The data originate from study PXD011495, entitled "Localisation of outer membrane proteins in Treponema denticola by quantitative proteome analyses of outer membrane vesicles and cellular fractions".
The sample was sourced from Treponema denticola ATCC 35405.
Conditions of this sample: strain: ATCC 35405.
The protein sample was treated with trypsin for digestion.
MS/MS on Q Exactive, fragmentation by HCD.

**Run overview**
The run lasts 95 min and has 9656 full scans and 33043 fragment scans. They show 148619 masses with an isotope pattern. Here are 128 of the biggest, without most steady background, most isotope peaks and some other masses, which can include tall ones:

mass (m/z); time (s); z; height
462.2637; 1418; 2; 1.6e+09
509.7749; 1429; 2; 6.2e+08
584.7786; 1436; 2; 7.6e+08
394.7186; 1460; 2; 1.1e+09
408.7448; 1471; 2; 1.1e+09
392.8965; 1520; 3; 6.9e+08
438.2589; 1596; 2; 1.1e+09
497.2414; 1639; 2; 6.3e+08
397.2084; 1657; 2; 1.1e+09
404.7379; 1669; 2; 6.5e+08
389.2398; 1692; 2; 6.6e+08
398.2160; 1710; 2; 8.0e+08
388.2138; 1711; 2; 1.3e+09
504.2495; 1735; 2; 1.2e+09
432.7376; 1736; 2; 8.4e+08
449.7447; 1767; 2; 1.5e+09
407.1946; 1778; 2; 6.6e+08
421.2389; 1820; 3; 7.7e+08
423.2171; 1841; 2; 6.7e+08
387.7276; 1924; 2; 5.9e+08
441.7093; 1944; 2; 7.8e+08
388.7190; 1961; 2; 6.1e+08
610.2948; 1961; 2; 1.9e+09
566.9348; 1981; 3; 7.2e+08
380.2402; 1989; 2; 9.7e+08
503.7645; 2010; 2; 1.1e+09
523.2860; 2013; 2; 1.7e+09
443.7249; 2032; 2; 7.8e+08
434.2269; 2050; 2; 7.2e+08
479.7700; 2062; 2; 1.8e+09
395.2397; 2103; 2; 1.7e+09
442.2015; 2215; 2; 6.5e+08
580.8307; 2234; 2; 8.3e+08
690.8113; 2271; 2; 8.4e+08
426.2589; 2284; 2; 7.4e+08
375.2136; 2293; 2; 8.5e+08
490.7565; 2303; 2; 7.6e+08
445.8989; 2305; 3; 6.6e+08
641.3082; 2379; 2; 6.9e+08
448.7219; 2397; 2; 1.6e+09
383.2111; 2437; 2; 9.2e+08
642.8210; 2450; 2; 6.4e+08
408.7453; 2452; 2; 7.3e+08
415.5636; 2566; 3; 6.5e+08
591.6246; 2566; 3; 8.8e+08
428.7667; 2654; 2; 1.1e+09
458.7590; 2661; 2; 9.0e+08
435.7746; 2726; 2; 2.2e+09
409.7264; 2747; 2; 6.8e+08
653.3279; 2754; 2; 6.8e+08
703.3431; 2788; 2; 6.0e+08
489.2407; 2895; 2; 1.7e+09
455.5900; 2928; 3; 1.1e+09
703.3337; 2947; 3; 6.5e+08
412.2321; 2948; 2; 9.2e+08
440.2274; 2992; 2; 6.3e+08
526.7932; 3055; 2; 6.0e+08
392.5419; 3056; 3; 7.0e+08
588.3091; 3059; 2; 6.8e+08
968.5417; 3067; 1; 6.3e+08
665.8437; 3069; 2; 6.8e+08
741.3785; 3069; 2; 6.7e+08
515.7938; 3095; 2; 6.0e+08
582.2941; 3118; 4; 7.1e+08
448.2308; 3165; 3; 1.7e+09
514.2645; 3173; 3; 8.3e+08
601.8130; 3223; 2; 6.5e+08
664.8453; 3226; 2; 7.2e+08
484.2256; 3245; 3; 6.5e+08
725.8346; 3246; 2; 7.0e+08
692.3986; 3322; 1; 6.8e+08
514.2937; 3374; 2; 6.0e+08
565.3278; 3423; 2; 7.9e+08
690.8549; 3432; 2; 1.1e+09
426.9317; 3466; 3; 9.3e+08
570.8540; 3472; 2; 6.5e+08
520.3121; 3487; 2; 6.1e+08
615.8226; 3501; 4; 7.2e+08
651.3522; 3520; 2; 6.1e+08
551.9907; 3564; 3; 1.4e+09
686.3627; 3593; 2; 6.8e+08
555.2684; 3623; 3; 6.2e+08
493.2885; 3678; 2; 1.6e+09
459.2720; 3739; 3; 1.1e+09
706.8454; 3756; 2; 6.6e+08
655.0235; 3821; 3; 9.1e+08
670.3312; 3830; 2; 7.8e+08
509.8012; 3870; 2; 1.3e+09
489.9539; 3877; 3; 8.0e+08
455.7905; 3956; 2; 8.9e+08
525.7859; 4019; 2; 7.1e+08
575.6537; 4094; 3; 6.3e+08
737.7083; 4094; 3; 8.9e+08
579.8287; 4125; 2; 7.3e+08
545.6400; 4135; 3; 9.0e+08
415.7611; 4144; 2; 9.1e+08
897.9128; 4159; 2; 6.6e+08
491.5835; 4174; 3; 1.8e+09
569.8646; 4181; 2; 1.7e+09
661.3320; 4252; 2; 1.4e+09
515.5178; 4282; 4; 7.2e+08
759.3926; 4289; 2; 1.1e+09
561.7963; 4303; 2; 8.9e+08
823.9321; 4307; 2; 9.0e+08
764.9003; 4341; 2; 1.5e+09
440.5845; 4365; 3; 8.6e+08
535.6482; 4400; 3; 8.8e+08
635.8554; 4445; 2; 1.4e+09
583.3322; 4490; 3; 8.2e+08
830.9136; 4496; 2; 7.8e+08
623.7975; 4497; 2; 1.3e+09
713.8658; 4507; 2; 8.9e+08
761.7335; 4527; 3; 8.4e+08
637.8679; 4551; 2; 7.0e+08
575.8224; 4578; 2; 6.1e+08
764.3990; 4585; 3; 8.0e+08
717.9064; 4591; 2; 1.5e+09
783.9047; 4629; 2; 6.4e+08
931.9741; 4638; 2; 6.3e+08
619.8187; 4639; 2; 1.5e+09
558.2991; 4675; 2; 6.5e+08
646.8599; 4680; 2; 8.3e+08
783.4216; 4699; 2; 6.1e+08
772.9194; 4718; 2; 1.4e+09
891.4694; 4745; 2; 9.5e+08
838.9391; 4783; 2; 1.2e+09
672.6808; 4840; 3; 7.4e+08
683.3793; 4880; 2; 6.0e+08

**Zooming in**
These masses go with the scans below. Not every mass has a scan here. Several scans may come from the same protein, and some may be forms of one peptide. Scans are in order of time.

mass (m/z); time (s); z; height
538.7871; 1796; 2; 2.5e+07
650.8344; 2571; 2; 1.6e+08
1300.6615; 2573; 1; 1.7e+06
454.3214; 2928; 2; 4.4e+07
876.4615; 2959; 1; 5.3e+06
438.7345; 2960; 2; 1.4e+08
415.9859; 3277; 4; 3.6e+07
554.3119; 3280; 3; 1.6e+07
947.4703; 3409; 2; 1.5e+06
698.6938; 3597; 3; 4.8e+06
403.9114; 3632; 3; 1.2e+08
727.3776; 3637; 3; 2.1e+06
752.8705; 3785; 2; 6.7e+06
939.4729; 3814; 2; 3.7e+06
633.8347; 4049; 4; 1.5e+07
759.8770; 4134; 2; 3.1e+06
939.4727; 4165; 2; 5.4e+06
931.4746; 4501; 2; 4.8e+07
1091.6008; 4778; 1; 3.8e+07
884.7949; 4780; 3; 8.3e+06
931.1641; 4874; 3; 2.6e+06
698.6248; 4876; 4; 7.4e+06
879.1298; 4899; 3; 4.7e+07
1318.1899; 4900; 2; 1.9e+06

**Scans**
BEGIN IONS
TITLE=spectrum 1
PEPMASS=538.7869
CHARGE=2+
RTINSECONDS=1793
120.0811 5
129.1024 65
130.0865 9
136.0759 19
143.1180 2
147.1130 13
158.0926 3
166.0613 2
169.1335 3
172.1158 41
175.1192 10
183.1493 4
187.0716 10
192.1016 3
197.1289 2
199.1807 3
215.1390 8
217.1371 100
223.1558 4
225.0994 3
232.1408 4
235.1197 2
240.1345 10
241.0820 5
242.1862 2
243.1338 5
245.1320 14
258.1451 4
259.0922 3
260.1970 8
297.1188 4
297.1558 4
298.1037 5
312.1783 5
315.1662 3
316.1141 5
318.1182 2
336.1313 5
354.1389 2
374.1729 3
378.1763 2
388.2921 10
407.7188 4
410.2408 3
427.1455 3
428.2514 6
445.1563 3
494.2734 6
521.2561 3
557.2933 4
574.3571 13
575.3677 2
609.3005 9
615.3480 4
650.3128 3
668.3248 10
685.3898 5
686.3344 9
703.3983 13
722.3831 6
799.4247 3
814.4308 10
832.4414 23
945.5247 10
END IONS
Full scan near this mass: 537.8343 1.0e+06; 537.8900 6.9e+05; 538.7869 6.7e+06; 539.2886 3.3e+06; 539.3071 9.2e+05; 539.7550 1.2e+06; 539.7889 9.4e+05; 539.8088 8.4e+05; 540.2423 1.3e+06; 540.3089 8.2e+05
Candidates:
#1 MLEEGEKLK (prob. 99%)
Assignments: 129.10 y1-H2O, 130.09 y1-NH3, 147.11 y1, 187.07 internal EG, 215.14 internal LE-CO, 217.14 a2, 240.13 internal EK-H2O, 241.08 internal EE-H2O, 242.19 y2-H2O, 243.13 internal LE, 245.13 b2, 258.15 internal EK, 259.09 internal EE, 260.20 y2, 297.16 internal GEK-H2O, 298.10 internal EEG-H2O, 315.17 internal GEK, 316.11 internal EEG, 374.17 b3, 388.29 y3, 407.72 y7-H2O²⁺, 428.25 internal GEKL, 445.16 internal EEGE, 574.36 y5, 685.39 y6-H2O, 703.40 y6, 814.43 y7-H2O, 832.44 y7, 945.52 y8

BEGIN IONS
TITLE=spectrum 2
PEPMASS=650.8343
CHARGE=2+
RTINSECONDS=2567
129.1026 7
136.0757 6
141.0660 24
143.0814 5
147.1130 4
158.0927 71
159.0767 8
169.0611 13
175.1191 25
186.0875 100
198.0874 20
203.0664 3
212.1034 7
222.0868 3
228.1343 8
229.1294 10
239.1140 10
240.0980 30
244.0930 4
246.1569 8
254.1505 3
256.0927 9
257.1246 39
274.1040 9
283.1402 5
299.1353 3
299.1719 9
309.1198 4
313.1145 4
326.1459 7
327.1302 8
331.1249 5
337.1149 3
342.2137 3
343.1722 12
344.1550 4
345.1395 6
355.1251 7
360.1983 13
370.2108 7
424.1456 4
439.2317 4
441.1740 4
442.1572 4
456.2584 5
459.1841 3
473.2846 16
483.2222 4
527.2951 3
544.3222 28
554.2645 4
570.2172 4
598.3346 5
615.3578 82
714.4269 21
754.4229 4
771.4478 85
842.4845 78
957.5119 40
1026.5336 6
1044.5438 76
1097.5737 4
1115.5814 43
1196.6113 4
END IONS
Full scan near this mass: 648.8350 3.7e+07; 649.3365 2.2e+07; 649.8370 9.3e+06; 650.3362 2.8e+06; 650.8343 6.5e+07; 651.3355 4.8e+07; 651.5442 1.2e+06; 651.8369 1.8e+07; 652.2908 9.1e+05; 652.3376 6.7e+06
Candidates:
#1 NAASDAGVAALNAR (prob. 99%)
Assignments: 141.07 internal AS-H2O, 143.08 internal AA, 158.09 a2, 159.08 internal AS, 169.06 b2-NH3, 175.12 y1, 186.09 b2, 203.07 internal SD, 228.13 internal LN, 229.13 a3, 239.11 b3-H2O, 240.10 b3-NH3, 244.09 internal DAG, 246.16 y2, 256.09 internal ASD-H2O, 257.12 b3, 274.10 internal ASD, 299.17 internal ALN, 326.15 b4-H2O, 327.13 b4-NH3, 331.12 internal SDAG, 343.17 y3-NH3, 344.16 b4, 345.14 internal AASD, 360.20 y3, 370.21 internal AALN, 441.17 b5-H2O, 442.16 b5-NH3, 456.26 y4-NH3, 459.18 b5, 473.28 y4, 527.30 y5-NH3, 544.32 y5, 570.22 b7-NH3, 598.33 y6-NH3, 615.36 y6, 714.43 y7, 754.42 y8-NH3, 771.45 y8, 842.48 y9, 957.51 y10, 1026.53 y11-H2O, 1044.54 y11, 1097.57 y12-H2O, 1115.58 y12

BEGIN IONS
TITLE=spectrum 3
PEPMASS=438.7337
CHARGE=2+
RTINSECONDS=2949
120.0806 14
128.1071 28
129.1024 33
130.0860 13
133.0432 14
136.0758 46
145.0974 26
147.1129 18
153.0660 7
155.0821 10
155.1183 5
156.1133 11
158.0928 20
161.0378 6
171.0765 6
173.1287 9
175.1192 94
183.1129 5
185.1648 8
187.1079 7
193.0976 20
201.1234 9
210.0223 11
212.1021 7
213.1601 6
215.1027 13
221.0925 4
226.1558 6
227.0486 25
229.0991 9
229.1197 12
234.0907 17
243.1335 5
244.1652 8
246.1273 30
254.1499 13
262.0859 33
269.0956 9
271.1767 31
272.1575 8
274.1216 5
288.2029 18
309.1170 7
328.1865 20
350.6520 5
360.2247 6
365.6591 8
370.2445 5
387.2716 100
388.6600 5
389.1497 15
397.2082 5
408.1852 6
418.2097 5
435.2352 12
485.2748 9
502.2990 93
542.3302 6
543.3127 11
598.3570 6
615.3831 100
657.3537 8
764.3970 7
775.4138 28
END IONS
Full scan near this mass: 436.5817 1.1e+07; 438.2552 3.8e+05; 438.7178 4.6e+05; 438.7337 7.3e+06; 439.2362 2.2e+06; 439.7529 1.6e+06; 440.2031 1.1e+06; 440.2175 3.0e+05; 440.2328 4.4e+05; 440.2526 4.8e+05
Candidates:
#1 TC[+57.0215]LDVLR (prob. 99%)
Assignments: 133.04 imm. C(cam), 158.09 y1-NH3, 175.12 y1, 185.16 internal VL-CO, 187.11 internal DV-CO, 201.12 internal LD-CO, 213.16 internal VL, 215.10 internal DV, 229.12 internal LD, 234.09 a2, 246.13 internal C[+57.0215]L-CO, 262.09 b2, 271.18 y2-NH3, 274.12 internal C[+57.0215]L, 288.20 y2, 328.19 internal LDV, 370.24 y3-NH3, 387.27 y3, 389.15 internal C[+57.0215]LD, 485.27 y4-NH3, 502.30 y4, 598.36 y5-NH3, 615.38 y5, 775.41 y6

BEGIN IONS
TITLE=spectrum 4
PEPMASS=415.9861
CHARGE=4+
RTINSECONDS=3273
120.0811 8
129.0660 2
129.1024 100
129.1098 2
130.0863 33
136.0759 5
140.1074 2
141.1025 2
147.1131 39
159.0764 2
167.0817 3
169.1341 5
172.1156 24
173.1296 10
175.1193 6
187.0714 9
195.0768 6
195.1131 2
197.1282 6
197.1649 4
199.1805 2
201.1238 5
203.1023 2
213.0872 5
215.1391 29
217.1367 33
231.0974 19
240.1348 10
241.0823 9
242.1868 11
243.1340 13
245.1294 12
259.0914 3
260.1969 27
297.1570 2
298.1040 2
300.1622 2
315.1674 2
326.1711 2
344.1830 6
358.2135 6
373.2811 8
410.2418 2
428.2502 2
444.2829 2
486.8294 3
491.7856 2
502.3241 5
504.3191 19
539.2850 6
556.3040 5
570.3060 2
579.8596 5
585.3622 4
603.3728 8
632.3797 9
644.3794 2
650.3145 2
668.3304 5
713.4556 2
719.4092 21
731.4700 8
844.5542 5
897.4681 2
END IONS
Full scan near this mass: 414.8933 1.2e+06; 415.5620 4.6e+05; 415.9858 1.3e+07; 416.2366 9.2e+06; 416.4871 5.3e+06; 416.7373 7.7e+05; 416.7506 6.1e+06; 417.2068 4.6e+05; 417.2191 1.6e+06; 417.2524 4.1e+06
Compared with scan 1, the neutral mass is about 584.36 Da heavier. The peaks in common include that scan's b2, y1 and y2.
Candidates:
#1 MLEEGEKLKTEILK (prob. 99%)
Assignments: 129.10 y1-H2O, 130.09 y1-NH3, 147.11 y1, 217.14 a2, 242.19 y2-H2O, 245.13 b2, 260.20 y2, 297.16 internal GEK-H2O, 315.17 internal GEK, 326.17 internal TEI-H2O, 344.18 internal TEI, 373.28 y3, 428.25 internal GEKL, 486.83 y8²⁺, 502.32 y4, 579.86 y10²⁺, 585.36 y5-H2O, 603.37 y5, 644.38 y11²⁺, 713.46 y6-H2O, 731.47 y6, 844.55 y7

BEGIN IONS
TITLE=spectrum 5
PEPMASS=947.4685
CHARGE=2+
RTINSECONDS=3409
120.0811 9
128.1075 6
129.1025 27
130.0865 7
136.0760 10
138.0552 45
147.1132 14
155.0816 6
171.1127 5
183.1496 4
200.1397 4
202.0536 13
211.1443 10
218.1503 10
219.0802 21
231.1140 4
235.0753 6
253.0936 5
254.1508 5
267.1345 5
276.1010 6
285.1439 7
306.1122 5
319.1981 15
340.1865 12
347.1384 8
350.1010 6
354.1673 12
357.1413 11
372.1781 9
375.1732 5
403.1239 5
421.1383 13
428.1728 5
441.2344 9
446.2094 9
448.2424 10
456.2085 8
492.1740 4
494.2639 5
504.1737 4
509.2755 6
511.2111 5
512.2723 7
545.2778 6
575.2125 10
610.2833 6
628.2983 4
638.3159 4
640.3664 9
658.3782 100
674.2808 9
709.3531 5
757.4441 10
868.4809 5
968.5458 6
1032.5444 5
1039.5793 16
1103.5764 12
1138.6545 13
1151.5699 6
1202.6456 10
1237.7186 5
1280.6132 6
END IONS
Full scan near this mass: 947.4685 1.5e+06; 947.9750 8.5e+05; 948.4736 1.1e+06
Candidates:
#1 AM[+15.9949]SDATVVAM[+15.9949]QVPLETAK (prob. 99%)
Assignments: 129.10 y1-H2O, 130.09 y1-NH3, 147.11 y1, 155.08 b2-CH4SO, 171.11 internal VA, 183.15 internal PL-CO, 200.14 y2-H2O, 211.14 internal PL, 218.15 y2, 219.08 b2, 235.08 internal M[+15.9949]S, 276.10 internal M[+15.9949]Q, 306.11 b3, 319.20 y3, 340.19 internal PLE, 347.14 internal AM[+15.9949]Q, 350.10 internal M[+15.9949]SD, 357.14 b4-CH4SO, 375.17 internal M[+15.9949]QV, 421.14 b4, 441.23 internal PLET, 446.21 internal VAM[+15.9949]Q, 448.24 y4, 492.17 b5, 512.27 internal PLETA, 575.21 b6-H2O, 628.30 b7-CH4SO, 640.37 y6-H2O, 658.38 y6, 674.28 b7-H2O, 757.44 y7, 868.48 y8-NH3, 968.55 y9-CH4SO, 1032.54 y9, 1039.58 y10-CH4SO, 1103.58 y10, 1138.65 y11-CH4SO, 1202.65 y11, 1237.72 y12-CH4SO

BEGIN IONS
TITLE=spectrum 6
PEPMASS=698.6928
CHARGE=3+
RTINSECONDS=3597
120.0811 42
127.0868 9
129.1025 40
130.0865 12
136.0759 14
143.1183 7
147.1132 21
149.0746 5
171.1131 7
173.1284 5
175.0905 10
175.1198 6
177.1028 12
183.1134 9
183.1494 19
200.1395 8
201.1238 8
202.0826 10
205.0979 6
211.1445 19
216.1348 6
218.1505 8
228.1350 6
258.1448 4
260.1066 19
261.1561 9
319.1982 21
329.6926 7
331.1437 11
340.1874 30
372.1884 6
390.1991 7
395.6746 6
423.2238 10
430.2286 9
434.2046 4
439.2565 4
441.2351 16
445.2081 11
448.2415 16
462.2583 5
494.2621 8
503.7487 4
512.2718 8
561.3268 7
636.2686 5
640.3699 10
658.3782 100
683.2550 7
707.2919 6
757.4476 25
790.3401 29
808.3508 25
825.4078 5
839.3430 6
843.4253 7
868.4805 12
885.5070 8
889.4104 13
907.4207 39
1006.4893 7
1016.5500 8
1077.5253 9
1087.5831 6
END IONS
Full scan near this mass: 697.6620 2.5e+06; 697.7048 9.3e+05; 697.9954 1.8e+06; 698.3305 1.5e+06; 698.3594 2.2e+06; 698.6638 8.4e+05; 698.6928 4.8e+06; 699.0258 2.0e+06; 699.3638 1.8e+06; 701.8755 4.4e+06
Candidates:
#1 SKAM[+15.9949]SDATVVAMQVPLETAK picked at isotope +1 (prob. 99%)
Assignments: 129.10 y1-H2O, 130.09 y1-NH3, 143.12 internal VA-CO, 147.11 y1, 171.11 internal VA, 183.15 internal PL-CO, 200.14 y2-H2O, 201.12 y2-NH3, 211.14 internal PL, 216.13 b2, 218.15 y2, 228.14 internal QV, 260.11 internal MQ, 319.20 y3, 329.69 y6²⁺, 331.14 internal AMQ, 340.19 internal PLE, 395.67 b8-H2O²⁺, 430.23 y4-H2O, 434.20 b4, 439.26 internal VPLE, 441.24 internal PLET, 445.21 b9-H2O²⁺, 448.24 y4, 503.75 b10²⁺, 512.27 internal PLETA, 561.33 y5, 636.27 b6, 640.37 y6-H2O, 658.38 y6, 757.45 y7, 790.34 b8-H2O, 808.35 b8, 843.43 b9-CH4SO, 868.48 y8-NH3, 885.51 y8, 889.41 b9-H2O, 907.42 b9, 1006.49 b10, 1016.55 y9, 1077.53 b11, 1087.58 y10

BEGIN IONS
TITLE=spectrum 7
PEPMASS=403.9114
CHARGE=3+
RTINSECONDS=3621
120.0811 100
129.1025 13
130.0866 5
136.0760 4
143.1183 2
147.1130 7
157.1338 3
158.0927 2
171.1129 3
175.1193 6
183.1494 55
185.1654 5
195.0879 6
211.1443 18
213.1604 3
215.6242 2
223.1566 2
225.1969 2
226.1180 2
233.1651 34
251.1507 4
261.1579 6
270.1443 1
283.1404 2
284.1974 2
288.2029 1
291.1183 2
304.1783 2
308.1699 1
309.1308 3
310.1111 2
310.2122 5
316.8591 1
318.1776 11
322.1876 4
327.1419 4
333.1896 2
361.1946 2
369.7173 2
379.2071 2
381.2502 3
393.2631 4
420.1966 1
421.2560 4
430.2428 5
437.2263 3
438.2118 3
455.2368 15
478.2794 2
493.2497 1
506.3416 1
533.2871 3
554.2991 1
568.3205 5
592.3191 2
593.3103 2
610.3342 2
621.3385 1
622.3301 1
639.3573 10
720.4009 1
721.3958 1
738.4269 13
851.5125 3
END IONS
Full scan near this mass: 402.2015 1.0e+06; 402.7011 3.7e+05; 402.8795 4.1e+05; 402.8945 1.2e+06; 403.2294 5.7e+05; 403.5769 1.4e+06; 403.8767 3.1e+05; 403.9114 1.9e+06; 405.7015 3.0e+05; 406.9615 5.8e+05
Candidates:
#1 FLPIVALHGNK picked at isotope +1 (prob. 99%)
Assignments: 120.08 imm. F, 129.10 y1-H2O, 130.09 y1-NH3, 143.12 internal VA-CO, 147.11 y1, 171.11 internal VA, 183.15 internal LP-CO, 185.17 internal IV-CO, 195.09 internal HG, 211.14 internal LP, 213.16 internal IV, 223.16 internal LH-CO, 233.17 a2, 251.15 internal LH, 261.16 b2, 284.20 internal IVA, 308.17 internal LHG, 309.13 internal HGN, 310.21 internal PIV, 316.86 y9³⁺, 318.18 y3, 322.19 internal ALH, 369.72 y7²⁺, 379.21 internal ALHG, 381.25 internal PIVA, 421.26 internal VALH, 437.23 y4-H2O, 438.21 y4-NH3, 455.24 y4, 568.32 y5, 622.33 y6-NH3, 639.36 y6, 721.40 y7-NH3, 738.43 y7, 851.51 y8

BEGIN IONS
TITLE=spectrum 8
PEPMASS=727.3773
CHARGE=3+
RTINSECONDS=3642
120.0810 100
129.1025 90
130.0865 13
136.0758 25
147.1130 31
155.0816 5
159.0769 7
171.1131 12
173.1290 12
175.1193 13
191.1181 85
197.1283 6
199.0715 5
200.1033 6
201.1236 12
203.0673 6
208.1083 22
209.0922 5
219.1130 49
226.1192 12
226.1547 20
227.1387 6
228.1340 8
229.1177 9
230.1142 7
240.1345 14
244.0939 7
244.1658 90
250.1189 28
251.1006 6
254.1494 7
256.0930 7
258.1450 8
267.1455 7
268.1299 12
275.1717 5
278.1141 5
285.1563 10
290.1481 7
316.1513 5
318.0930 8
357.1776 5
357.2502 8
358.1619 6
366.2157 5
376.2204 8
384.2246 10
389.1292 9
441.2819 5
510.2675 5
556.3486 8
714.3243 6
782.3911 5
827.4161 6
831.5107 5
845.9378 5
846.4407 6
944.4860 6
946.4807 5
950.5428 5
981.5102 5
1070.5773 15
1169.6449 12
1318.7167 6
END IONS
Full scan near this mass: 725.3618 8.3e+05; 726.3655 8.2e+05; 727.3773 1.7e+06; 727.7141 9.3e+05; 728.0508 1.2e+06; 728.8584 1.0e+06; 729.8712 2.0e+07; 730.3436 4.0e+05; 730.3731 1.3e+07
Candidates:
#1 AFASLDEKTQEEFKAQLPK (prob. 99%)
Assignments: 120.08 imm. F, 129.10 y1-H2O, 130.09 y1-NH3, 147.11 y1, 159.08 internal AS, 173.13 internal SL-CO, 191.12 a2, 200.10 internal AQ, 201.12 internal SL, 219.11 b2, 226.15 y2-H2O, 227.14 y2-NH3, 229.12 internal LD, 230.11 internal TQ, 240.13 internal EK-H2O, 244.17 y2, 258.15 internal EK, 290.15 b3, 316.15 internal SLD, 357.25 y3, 358.16 internal LDE, 441.28 internal KAQL, 556.35 y5, 831.51 y7, 845.94 y14²⁺, 846.44 y14²⁺ M+1, 981.51 y17²⁺

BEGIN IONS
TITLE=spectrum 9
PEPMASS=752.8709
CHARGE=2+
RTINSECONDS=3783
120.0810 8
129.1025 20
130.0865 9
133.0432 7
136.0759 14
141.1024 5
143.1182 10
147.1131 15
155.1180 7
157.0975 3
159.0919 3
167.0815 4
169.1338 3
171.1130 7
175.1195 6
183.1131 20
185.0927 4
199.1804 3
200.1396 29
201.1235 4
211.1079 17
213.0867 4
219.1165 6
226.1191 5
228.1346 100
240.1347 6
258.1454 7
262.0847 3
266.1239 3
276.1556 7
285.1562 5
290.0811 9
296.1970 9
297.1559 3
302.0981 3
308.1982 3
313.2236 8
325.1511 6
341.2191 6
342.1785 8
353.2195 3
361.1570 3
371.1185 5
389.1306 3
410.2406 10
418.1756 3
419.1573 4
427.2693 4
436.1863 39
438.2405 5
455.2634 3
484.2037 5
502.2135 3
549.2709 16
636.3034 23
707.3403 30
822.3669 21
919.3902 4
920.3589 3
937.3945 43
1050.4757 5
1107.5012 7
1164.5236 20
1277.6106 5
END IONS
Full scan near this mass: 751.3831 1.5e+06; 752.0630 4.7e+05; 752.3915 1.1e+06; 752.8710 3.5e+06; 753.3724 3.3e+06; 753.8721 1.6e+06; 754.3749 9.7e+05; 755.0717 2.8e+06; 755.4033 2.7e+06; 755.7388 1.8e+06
Candidates:
#1 INLGGIDDASLC[+57.0215]EK (prob. 99%)
Assignments: 129.10 y1-H2O, 130.09 y1-NH3, 133.04 imm. C(cam), 143.12 internal LG-CO, 147.11 y1, 171.11 internal LG, 183.11 internal SL-H2O, 200.14 a2, 201.12 internal SL, 211.11 b2-NH3, 228.13 b2, 258.15 y2-H2O, 262.08 internal C[+57.0215]E-CO, 276.16 y2, 285.16 internal NLG, 290.08 internal C[+57.0215]E, 302.10 internal DDA, 313.22 a3, 341.22 b3, 342.18 internal NLGG, 361.16 internal SLC[+57.0215], 389.13 internal DDAS, 418.18 y3-H2O, 419.16 y3-NH3, 427.27 a5, 436.19 y3, 455.26 b5, 549.27 y4, 636.30 y5, 707.34 y6, 822.37 y7, 919.39 y8-H2O, 937.39 y8, 1050.48 y9, 1107.50 y10, 1164.52 y11, 1277.61 y12

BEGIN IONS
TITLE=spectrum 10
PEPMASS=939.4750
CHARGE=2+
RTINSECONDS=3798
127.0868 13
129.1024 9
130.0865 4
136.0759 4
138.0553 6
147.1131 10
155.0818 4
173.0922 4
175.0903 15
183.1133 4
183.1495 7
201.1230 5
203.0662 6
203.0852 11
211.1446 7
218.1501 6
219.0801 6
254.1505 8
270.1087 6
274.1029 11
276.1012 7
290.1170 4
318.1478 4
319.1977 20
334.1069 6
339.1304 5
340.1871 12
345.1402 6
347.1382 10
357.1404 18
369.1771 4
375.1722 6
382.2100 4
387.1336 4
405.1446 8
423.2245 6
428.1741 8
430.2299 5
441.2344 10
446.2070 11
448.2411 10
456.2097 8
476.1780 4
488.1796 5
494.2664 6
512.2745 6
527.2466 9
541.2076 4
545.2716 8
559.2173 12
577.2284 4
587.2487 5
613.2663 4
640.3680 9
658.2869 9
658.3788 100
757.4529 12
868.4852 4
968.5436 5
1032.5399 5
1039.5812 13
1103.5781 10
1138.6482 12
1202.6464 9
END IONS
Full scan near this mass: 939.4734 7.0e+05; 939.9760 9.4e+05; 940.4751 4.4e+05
Against scan 5, the neutral mass is about 15.99 Da lighter. The peaks in common include that scan's y2, y3, y4, y6, y7, y9, y10 and y11. Moved by the same mass: that scan's b3 to 290.12, b4 to 405.14, b5 to 476.18.
Candidates:
#1 AMSDATVVAM[+15.9949]QVPLETAK (prob. 99%)
Assignments: 129.10 y1-H2O, 130.09 y1-NH3, 147.11 y1, 155.08 internal AT-H2O, 173.09 internal AT, 175.09 a2, 183.15 internal PL-CO, 201.12 y2-NH3, 203.07 internal SD, 203.09 b2, 211.14 internal PL, 218.15 y2, 219.08 internal MS, 274.10 internal SDA, 276.10 internal M[+15.9949]Q, 290.12 b3, 318.15 internal VAM[+15.9949], 319.20 y3, 334.11 internal MSD, 340.19 internal PLE, 347.14 internal AM[+15.9949]Q, 375.17 internal M[+15.9949]QV, 387.13 b4-H2O, 405.14 b4, 430.23 y4-H2O, 441.23 internal PLET, 446.21 internal VAM[+15.9949]Q, 448.24 y4, 476.18 b5, 512.27 internal PLETA, 559.22 b6-H2O, 577.23 b6, 640.37 y6-H2O, 658.29 b7-H2O, 658.38 y6, 757.45 y7, 868.49 y8-NH3, 968.54 y9-CH4SO, 1032.54 y9, 1039.58 y10-CH4SO, 1103.58 y10, 1138.65 y11-CH4SO, 1202.65 y11

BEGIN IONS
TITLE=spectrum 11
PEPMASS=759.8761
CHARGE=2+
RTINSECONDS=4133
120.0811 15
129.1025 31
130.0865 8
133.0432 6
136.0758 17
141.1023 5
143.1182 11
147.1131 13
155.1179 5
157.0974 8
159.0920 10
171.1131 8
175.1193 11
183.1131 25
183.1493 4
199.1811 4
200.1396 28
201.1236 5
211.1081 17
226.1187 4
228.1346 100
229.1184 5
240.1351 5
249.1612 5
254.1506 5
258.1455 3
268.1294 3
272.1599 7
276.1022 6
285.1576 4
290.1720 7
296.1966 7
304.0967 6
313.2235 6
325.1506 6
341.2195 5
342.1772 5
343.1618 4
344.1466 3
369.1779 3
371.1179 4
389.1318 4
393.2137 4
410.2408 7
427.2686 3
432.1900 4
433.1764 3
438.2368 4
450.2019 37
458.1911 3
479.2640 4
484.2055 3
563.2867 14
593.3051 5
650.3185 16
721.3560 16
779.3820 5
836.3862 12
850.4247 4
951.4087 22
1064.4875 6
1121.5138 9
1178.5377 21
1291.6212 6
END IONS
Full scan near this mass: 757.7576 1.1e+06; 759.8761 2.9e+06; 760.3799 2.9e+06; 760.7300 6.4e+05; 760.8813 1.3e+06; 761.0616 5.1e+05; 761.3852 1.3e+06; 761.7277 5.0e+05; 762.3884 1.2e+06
Against scan 9, the neutral mass is about 14.01 Da heavier. Recurring here: scan 9's b2, b3 and y1. Moved by the same mass: that scan's y2 to 290.17, y3 to 450.20, y4 to 563.29, y5 to 650.32, y6 to 721.36.
Candidates:
#1 INLGGIDDASLC[+57.0215]E[+14.0157]K (prob. 90%)
Assignments: 129.10 y1-H2O, 130.09 y1-NH3, 133.04 imm. C(cam), 143.12 internal LG-CO, 147.11 y1, 171.11 internal LG, 183.11 internal SL-H2O, 200.14 a2, 201.12 internal SL, 211.11 b2-NH3, 228.13 b2, 229.12 internal ID, 272.16 y2-H2O, 276.10 internal C[+57.0215]E[+14.0157]-CO, 285.16 internal NLG, 290.17 y2, 304.10 internal C[+57.0215]E[+14.0157], 313.22 a3, 341.22 b3, 342.18 internal NLGG, 343.16 internal GGID, 344.15 internal IDD, 389.13 internal DDAS, 432.19 y3-H2O, 433.18 y3-NH3, 438.24 b5-NH3, 450.20 y3, 563.29 y4, 650.32 y5, 721.36 y6, 836.39 y7, 951.41 y8, 1064.49 y9, 1121.51 y10, 1178.54 y11, 1291.62 y12

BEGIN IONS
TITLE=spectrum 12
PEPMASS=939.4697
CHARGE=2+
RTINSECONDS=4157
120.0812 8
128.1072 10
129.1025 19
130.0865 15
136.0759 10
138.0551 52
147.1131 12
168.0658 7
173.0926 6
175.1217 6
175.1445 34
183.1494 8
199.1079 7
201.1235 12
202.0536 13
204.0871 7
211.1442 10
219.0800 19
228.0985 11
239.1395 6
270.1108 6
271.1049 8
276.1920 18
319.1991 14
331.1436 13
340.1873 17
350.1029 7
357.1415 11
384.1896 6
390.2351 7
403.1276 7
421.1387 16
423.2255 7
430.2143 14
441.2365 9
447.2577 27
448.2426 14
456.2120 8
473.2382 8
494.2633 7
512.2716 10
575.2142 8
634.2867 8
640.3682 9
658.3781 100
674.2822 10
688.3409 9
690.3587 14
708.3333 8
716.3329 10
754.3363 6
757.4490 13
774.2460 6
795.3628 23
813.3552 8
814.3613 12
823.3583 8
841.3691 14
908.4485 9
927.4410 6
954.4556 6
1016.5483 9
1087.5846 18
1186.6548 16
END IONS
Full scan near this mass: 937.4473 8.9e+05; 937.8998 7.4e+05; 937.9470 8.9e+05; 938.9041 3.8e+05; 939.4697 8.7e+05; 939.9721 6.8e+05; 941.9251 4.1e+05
Same precursor as scan 10, but 6 min later. A modification may sit on another residue here, which would move the fragments between the two sites. The peaks in common include scan 10's y1, y3, y4, y6 and y7.
Candidates:
#1 AM[+15.9949]SDATVVAMQVPLETAK (prob. 99%)
Assignments: 129.10 y1-H2O, 130.09 y1-NH3, 147.11 y1, 201.12 y2-NH3, 219.08 b2, 319.20 y3, 331.14 internal AMQ, 340.19 internal PLE, 350.10 internal M[+15.9949]SD, 357.14 b4-CH4SO, 403.13 b4-H2O, 421.14 b4, 430.21 internal VAMQ, 441.24 internal PLET, 448.24 y4, 512.27 internal PLETA, 575.21 b6-H2O, 640.37 y6-H2O, 658.38 y6, 674.28 b7-H2O, 757.45 y7, 1016.55 y9, 1087.58 y10, 1186.65 y11

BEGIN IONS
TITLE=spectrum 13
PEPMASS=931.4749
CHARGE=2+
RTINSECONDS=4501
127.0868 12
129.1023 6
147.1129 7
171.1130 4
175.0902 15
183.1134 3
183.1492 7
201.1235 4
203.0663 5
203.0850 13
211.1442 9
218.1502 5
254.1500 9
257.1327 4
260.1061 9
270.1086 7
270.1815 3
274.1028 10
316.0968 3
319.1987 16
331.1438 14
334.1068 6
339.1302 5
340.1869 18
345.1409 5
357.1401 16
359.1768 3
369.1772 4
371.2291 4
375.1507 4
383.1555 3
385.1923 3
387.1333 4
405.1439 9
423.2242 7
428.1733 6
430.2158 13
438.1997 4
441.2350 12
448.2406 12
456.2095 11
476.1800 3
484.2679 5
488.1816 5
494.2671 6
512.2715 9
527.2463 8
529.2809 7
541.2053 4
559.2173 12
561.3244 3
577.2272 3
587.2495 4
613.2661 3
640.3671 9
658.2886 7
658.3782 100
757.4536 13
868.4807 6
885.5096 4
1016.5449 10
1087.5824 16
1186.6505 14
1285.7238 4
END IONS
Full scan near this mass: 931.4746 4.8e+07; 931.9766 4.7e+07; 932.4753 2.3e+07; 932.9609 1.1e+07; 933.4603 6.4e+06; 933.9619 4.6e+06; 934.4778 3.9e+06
Compared with scan 12, the neutral mass is about 15.99 Da lighter. The peaks in common include scan 12's y1, y3, y4, y6, y7, y9, y10 and y11. Moved by the same mass: scan 12's b2 to 203.09, b4 to 405.14.
Candidates:
#1 AMSDATVVAMQVPLETAK (prob. 99%)
Assignments: 129.10 y1-H2O, 147.11 y1, 171.11 internal VA, 175.09 a2, 183.15 internal PL-CO, 201.12 y2-NH3, 203.07 internal SD, 203.09 b2, 211.14 internal PL, 218.15 y2, 260.11 internal MQ, 270.18 internal VVA, 274.10 internal SDA, 316.10 internal MSD-H2O, 319.20 y3, 331.14 internal AMQ, 334.11 internal MSD, 340.19 internal PLE, 359.18 internal MQV, 371.23 internal ATVV, 375.15 internal SDAT, 387.13 b4-H2O, 405.14 b4, 430.22 internal VAMQ, 441.24 internal PLET, 448.24 y4, 476.18 b5, 512.27 internal PLETA, 559.22 b6-H2O, 561.32 y5, 577.23 b6, 640.37 y6-H2O, 658.29 b7-H2O, 658.38 y6, 757.45 y7, 868.48 y8-NH3, 885.51 y8, 1016.54 y9, 1087.58 y10, 1186.65 y11, 1285.72 y12

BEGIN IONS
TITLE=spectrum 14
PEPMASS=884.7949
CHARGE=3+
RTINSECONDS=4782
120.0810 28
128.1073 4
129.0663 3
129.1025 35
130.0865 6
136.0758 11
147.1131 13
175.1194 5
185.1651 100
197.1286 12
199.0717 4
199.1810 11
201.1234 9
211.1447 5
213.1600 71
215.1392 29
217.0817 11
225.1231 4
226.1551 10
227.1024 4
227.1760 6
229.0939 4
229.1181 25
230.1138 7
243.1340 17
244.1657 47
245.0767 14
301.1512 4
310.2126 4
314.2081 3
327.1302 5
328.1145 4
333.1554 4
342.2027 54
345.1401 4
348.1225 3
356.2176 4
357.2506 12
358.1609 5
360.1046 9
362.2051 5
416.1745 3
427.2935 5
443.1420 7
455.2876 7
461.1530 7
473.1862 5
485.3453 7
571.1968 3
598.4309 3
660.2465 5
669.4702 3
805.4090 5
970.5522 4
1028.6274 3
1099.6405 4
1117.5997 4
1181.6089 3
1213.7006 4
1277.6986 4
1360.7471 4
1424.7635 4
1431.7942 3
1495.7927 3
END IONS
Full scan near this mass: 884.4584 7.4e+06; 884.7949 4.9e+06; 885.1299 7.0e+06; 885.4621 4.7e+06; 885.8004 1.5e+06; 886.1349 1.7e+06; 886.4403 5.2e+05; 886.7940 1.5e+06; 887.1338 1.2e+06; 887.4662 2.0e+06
Candidates:
#1 LVEIIDEDTQAFNAFM[+15.9949]EALKLPK picked at isotope +1 (prob. 99%)
Assignments: 120.08 imm. F, 129.10 y1-H2O, 130.09 y1-NH3, 147.11 y1, 185.17 a2, 199.07 internal DT-H2O, 199.18 internal II-CO, 201.12 internal VE-CO, 211.14 internal LP, 213.16 b2, 215.14 internal EI-CO, 217.08 internal DT, 225.12 internal EI-H2O, 226.16 y2-H2O, 227.18 internal II, 229.12 internal VE, 230.11 internal TQ, 243.13 internal EI, 244.17 y2, 245.08 internal DE, 301.15 internal TQA, 314.21 a3, 327.13 internal DTQ-H2O, 333.16 internal AFN, 342.20 b3, 345.14 internal DTQ, 348.12 internal M[+15.9949]EA, 356.22 internal EII, 357.25 y3, 358.16 internal IDE, 360.10 internal DED, 427.29 a4, 455.29 b4, 461.15 internal DEDT, 473.19 internal IDED, 485.35 y4, 598.43 y5, 669.47 y6, 1213.70 y11-CH4SO, 1277.70 y11, 1424.76 y12, 1431.79 y13-CH4SO, 1495.79 y13

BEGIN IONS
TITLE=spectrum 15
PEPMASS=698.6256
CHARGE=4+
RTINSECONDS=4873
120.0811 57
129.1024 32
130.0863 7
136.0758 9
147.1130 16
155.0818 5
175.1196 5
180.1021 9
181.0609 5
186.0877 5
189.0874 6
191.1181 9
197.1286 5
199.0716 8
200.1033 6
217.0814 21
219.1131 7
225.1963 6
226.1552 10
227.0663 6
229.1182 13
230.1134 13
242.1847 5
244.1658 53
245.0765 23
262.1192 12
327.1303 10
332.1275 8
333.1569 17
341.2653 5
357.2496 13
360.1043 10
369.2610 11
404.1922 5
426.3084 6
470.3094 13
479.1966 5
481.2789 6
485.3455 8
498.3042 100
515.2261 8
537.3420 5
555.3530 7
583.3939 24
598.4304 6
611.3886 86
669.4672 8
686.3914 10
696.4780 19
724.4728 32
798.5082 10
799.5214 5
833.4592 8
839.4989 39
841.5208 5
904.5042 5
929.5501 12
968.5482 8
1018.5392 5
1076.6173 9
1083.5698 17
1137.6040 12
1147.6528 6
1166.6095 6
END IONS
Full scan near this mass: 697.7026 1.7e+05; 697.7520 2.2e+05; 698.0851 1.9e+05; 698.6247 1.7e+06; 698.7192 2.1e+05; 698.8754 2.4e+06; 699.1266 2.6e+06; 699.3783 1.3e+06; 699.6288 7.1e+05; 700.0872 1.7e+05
Candidates:
#1 RLVEIIDEDTQAFNAFMEALKLPK (prob. 99%)
Assignments: 120.08 imm. F, 129.10 y1-H2O, 130.09 y1-NH3, 147.11 y1, 186.09 internal NA, 189.09 internal DT-CO, 191.12 internal AF-CO, 199.07 internal DT-H2O, 200.10 internal QA, 217.08 internal DT, 219.11 internal AF, 226.16 y2-H2O, 227.07 internal DE-H2O, 229.12 internal VE, 230.11 internal TQ, 242.18 internal LK, 244.17 y2, 245.08 internal DE, 262.12 internal FN, 332.13 internal MEA, 333.16 internal AFN, 341.27 a3, 357.25 y3, 360.10 internal DED, 369.26 b3, 404.19 internal AFNA, 426.31 internal ALKL, 470.31 a4, 479.20 internal AFME, 481.28 b4-NH3, 485.35 y4, 498.30 b4, 583.39 a5, 598.43 y5, 611.39 b5, 669.47 y6, 696.48 a6, 724.47 b6, 798.51 y7, 839.50 b7, 929.55 y8, 968.55 b8, 1076.62 y9, 1083.57 b9, 1147.65 y10, 1166.61 b10-H2O

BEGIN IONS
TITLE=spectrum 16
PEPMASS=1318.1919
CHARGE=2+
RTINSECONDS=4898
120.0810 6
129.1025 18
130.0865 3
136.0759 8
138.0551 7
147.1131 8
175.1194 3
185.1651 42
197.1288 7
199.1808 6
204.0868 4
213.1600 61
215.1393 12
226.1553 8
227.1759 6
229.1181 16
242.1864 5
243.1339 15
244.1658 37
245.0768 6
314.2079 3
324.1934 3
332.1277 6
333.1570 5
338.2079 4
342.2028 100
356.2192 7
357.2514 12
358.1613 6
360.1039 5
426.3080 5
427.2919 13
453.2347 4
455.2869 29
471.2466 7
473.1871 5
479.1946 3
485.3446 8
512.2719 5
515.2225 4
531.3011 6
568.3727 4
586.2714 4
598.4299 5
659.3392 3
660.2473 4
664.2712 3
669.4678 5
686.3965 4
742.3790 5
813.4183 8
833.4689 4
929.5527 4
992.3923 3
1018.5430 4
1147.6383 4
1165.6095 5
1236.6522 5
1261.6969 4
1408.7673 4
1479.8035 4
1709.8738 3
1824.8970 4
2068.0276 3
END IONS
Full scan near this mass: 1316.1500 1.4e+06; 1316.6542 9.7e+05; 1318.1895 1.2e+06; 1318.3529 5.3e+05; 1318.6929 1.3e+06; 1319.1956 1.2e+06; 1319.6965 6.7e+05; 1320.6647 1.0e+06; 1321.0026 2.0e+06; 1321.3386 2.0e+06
Compared with scan 15, this peptide measures about 156.10 Da lighter. Recurring here: scan 15's y1, y2, y3, y4, y5, y6 and y8. Shifted by that mass: scan 15's b3 to 213.16 (b2 here), b4 to 342.20 (b3 here), b5 to 455.29 (b4 here), b6 to 568.37 (b5 here).
Candidates:
#1 LVEIIDEDTQAFNAFMEALKLPK (prob. 99%)
Assignments: 120.08 imm. F, 129.10 y1-H2O, 130.09 y1-NH3, 147.11 y1, 185.17 a2, 199.18 internal II-CO, 213.16 b2, 215.14 internal EI-CO, 226.16 y2-H2O, 227.18 internal II, 229.12 internal VE, 242.19 internal LK, 243.13 internal EI, 244.17 y2, 245.08 internal DE, 314.21 a3, 324.19 b3-H2O, 332.13 internal MEA, 333.16 internal AFN, 338.21 internal EII-H2O, 342.20 b3, 356.22 internal EII, 357.25 y3, 358.16 internal IDE, 360.10 internal DED, 426.31 internal ALKL, 427.29 a4, 455.29 b4, 471.25 internal EIID, 473.19 internal IDED, 479.19 internal AFME, 485.34 y4, 568.37 b5, 598.43 y5, 669.47 y6, 929.55 y8, 1261.70 y11, 1408.77 y12, 1479.80 y13

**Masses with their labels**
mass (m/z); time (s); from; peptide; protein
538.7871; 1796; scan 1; MLEEGEKLK; Formiminotransferase-cyclodeaminase family protein (Q73RN9)
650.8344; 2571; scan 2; NAASDAGVAALNAR; Formiminotransferase-cyclodeaminase family protein (Q73RN9)
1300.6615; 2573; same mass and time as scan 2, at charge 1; NAASDAGVAALNAR; Formiminotransferase-cyclodeaminase family protein (Q73RN9)
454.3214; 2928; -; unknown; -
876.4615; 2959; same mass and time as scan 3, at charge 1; TC[+57.0215]LDVLR; Formiminotransferase-cyclodeaminase family protein (Q73RN9)
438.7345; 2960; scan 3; TC[+57.0215]LDVLR; Formiminotransferase-cyclodeaminase family protein (Q73RN9)
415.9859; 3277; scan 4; MLEEGEKLKTEILK; Formiminotransferase-cyclodeaminase family protein (Q73RN9)
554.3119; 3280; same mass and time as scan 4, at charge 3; MLEEGEKLKTEILK; Formiminotransferase-cyclodeaminase family protein (Q73RN9)
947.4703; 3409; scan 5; AM[+15.9949]SDATVVAM[+15.9949]QVPLETAK; Formiminotransferase-cyclodeaminase family protein (Q73RN9)
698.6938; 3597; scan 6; SKAM[+15.9949]SDATVVAMQVPLETAK picked at isotope +1; Formiminotransferase-cyclodeaminase family protein (Q73RN9)
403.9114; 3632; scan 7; FLPIVALHGNK picked at isotope +1; Formiminotransferase-cyclodeaminase family protein (Q73RN9)
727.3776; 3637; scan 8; AFASLDEKTQEEFKAQLPK; Formiminotransferase-cyclodeaminase family protein (Q73RN9)
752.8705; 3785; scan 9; INLGGIDDASLC[+57.0215]EK; Formiminotransferase-cyclodeaminase family protein (Q73RN9)
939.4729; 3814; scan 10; AMSDATVVAM[+15.9949]QVPLETAK; Formiminotransferase-cyclodeaminase family protein (Q73RN9)
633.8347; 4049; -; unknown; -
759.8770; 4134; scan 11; INLGGIDDASLC[+57.0215]E[+14.0157]K; Formiminotransferase-cyclodeaminase family protein (Q73RN9)
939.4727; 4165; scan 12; AM[+15.9949]SDATVVAMQVPLETAK; Formiminotransferase-cyclodeaminase family protein (Q73RN9)
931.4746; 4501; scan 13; AMSDATVVAMQVPLETAK; Formiminotransferase-cyclodeaminase family protein (Q73RN9)
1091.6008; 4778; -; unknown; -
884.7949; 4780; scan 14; LVEIIDEDTQAFNAFM[+15.9949]EALKLPK picked at isotope +1; Formiminotransferase-cyclodeaminase family protein (Q73RN9)
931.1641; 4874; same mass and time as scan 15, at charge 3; RLVEIIDEDTQAFNAFMEALKLPK; Formiminotransferase-cyclodeaminase family protein (Q73RN9)
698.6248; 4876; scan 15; RLVEIIDEDTQAFNAFMEALKLPK; Formiminotransferase-cyclodeaminase family protein (Q73RN9)
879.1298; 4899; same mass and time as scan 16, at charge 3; LVEIIDEDTQAFNAFMEALKLPK; Formiminotransferase-cyclodeaminase family protein (Q73RN9)
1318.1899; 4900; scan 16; LVEIIDEDTQAFNAFMEALKLPK; Formiminotransferase-cyclodeaminase family protein (Q73RN9)

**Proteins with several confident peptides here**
- Scans 1, 2, 3, 4, 5, 6, 7, 8, 9, 10, 11, 12, 13, 14, 15 and 16: 11 peptides of Formiminotransferase-cyclodeaminase family protein (TDE_0046, Q73RN9). These scans cover residues 51-69, 76-99, 109-160, 172-185 and 193-206 of its 213 residues.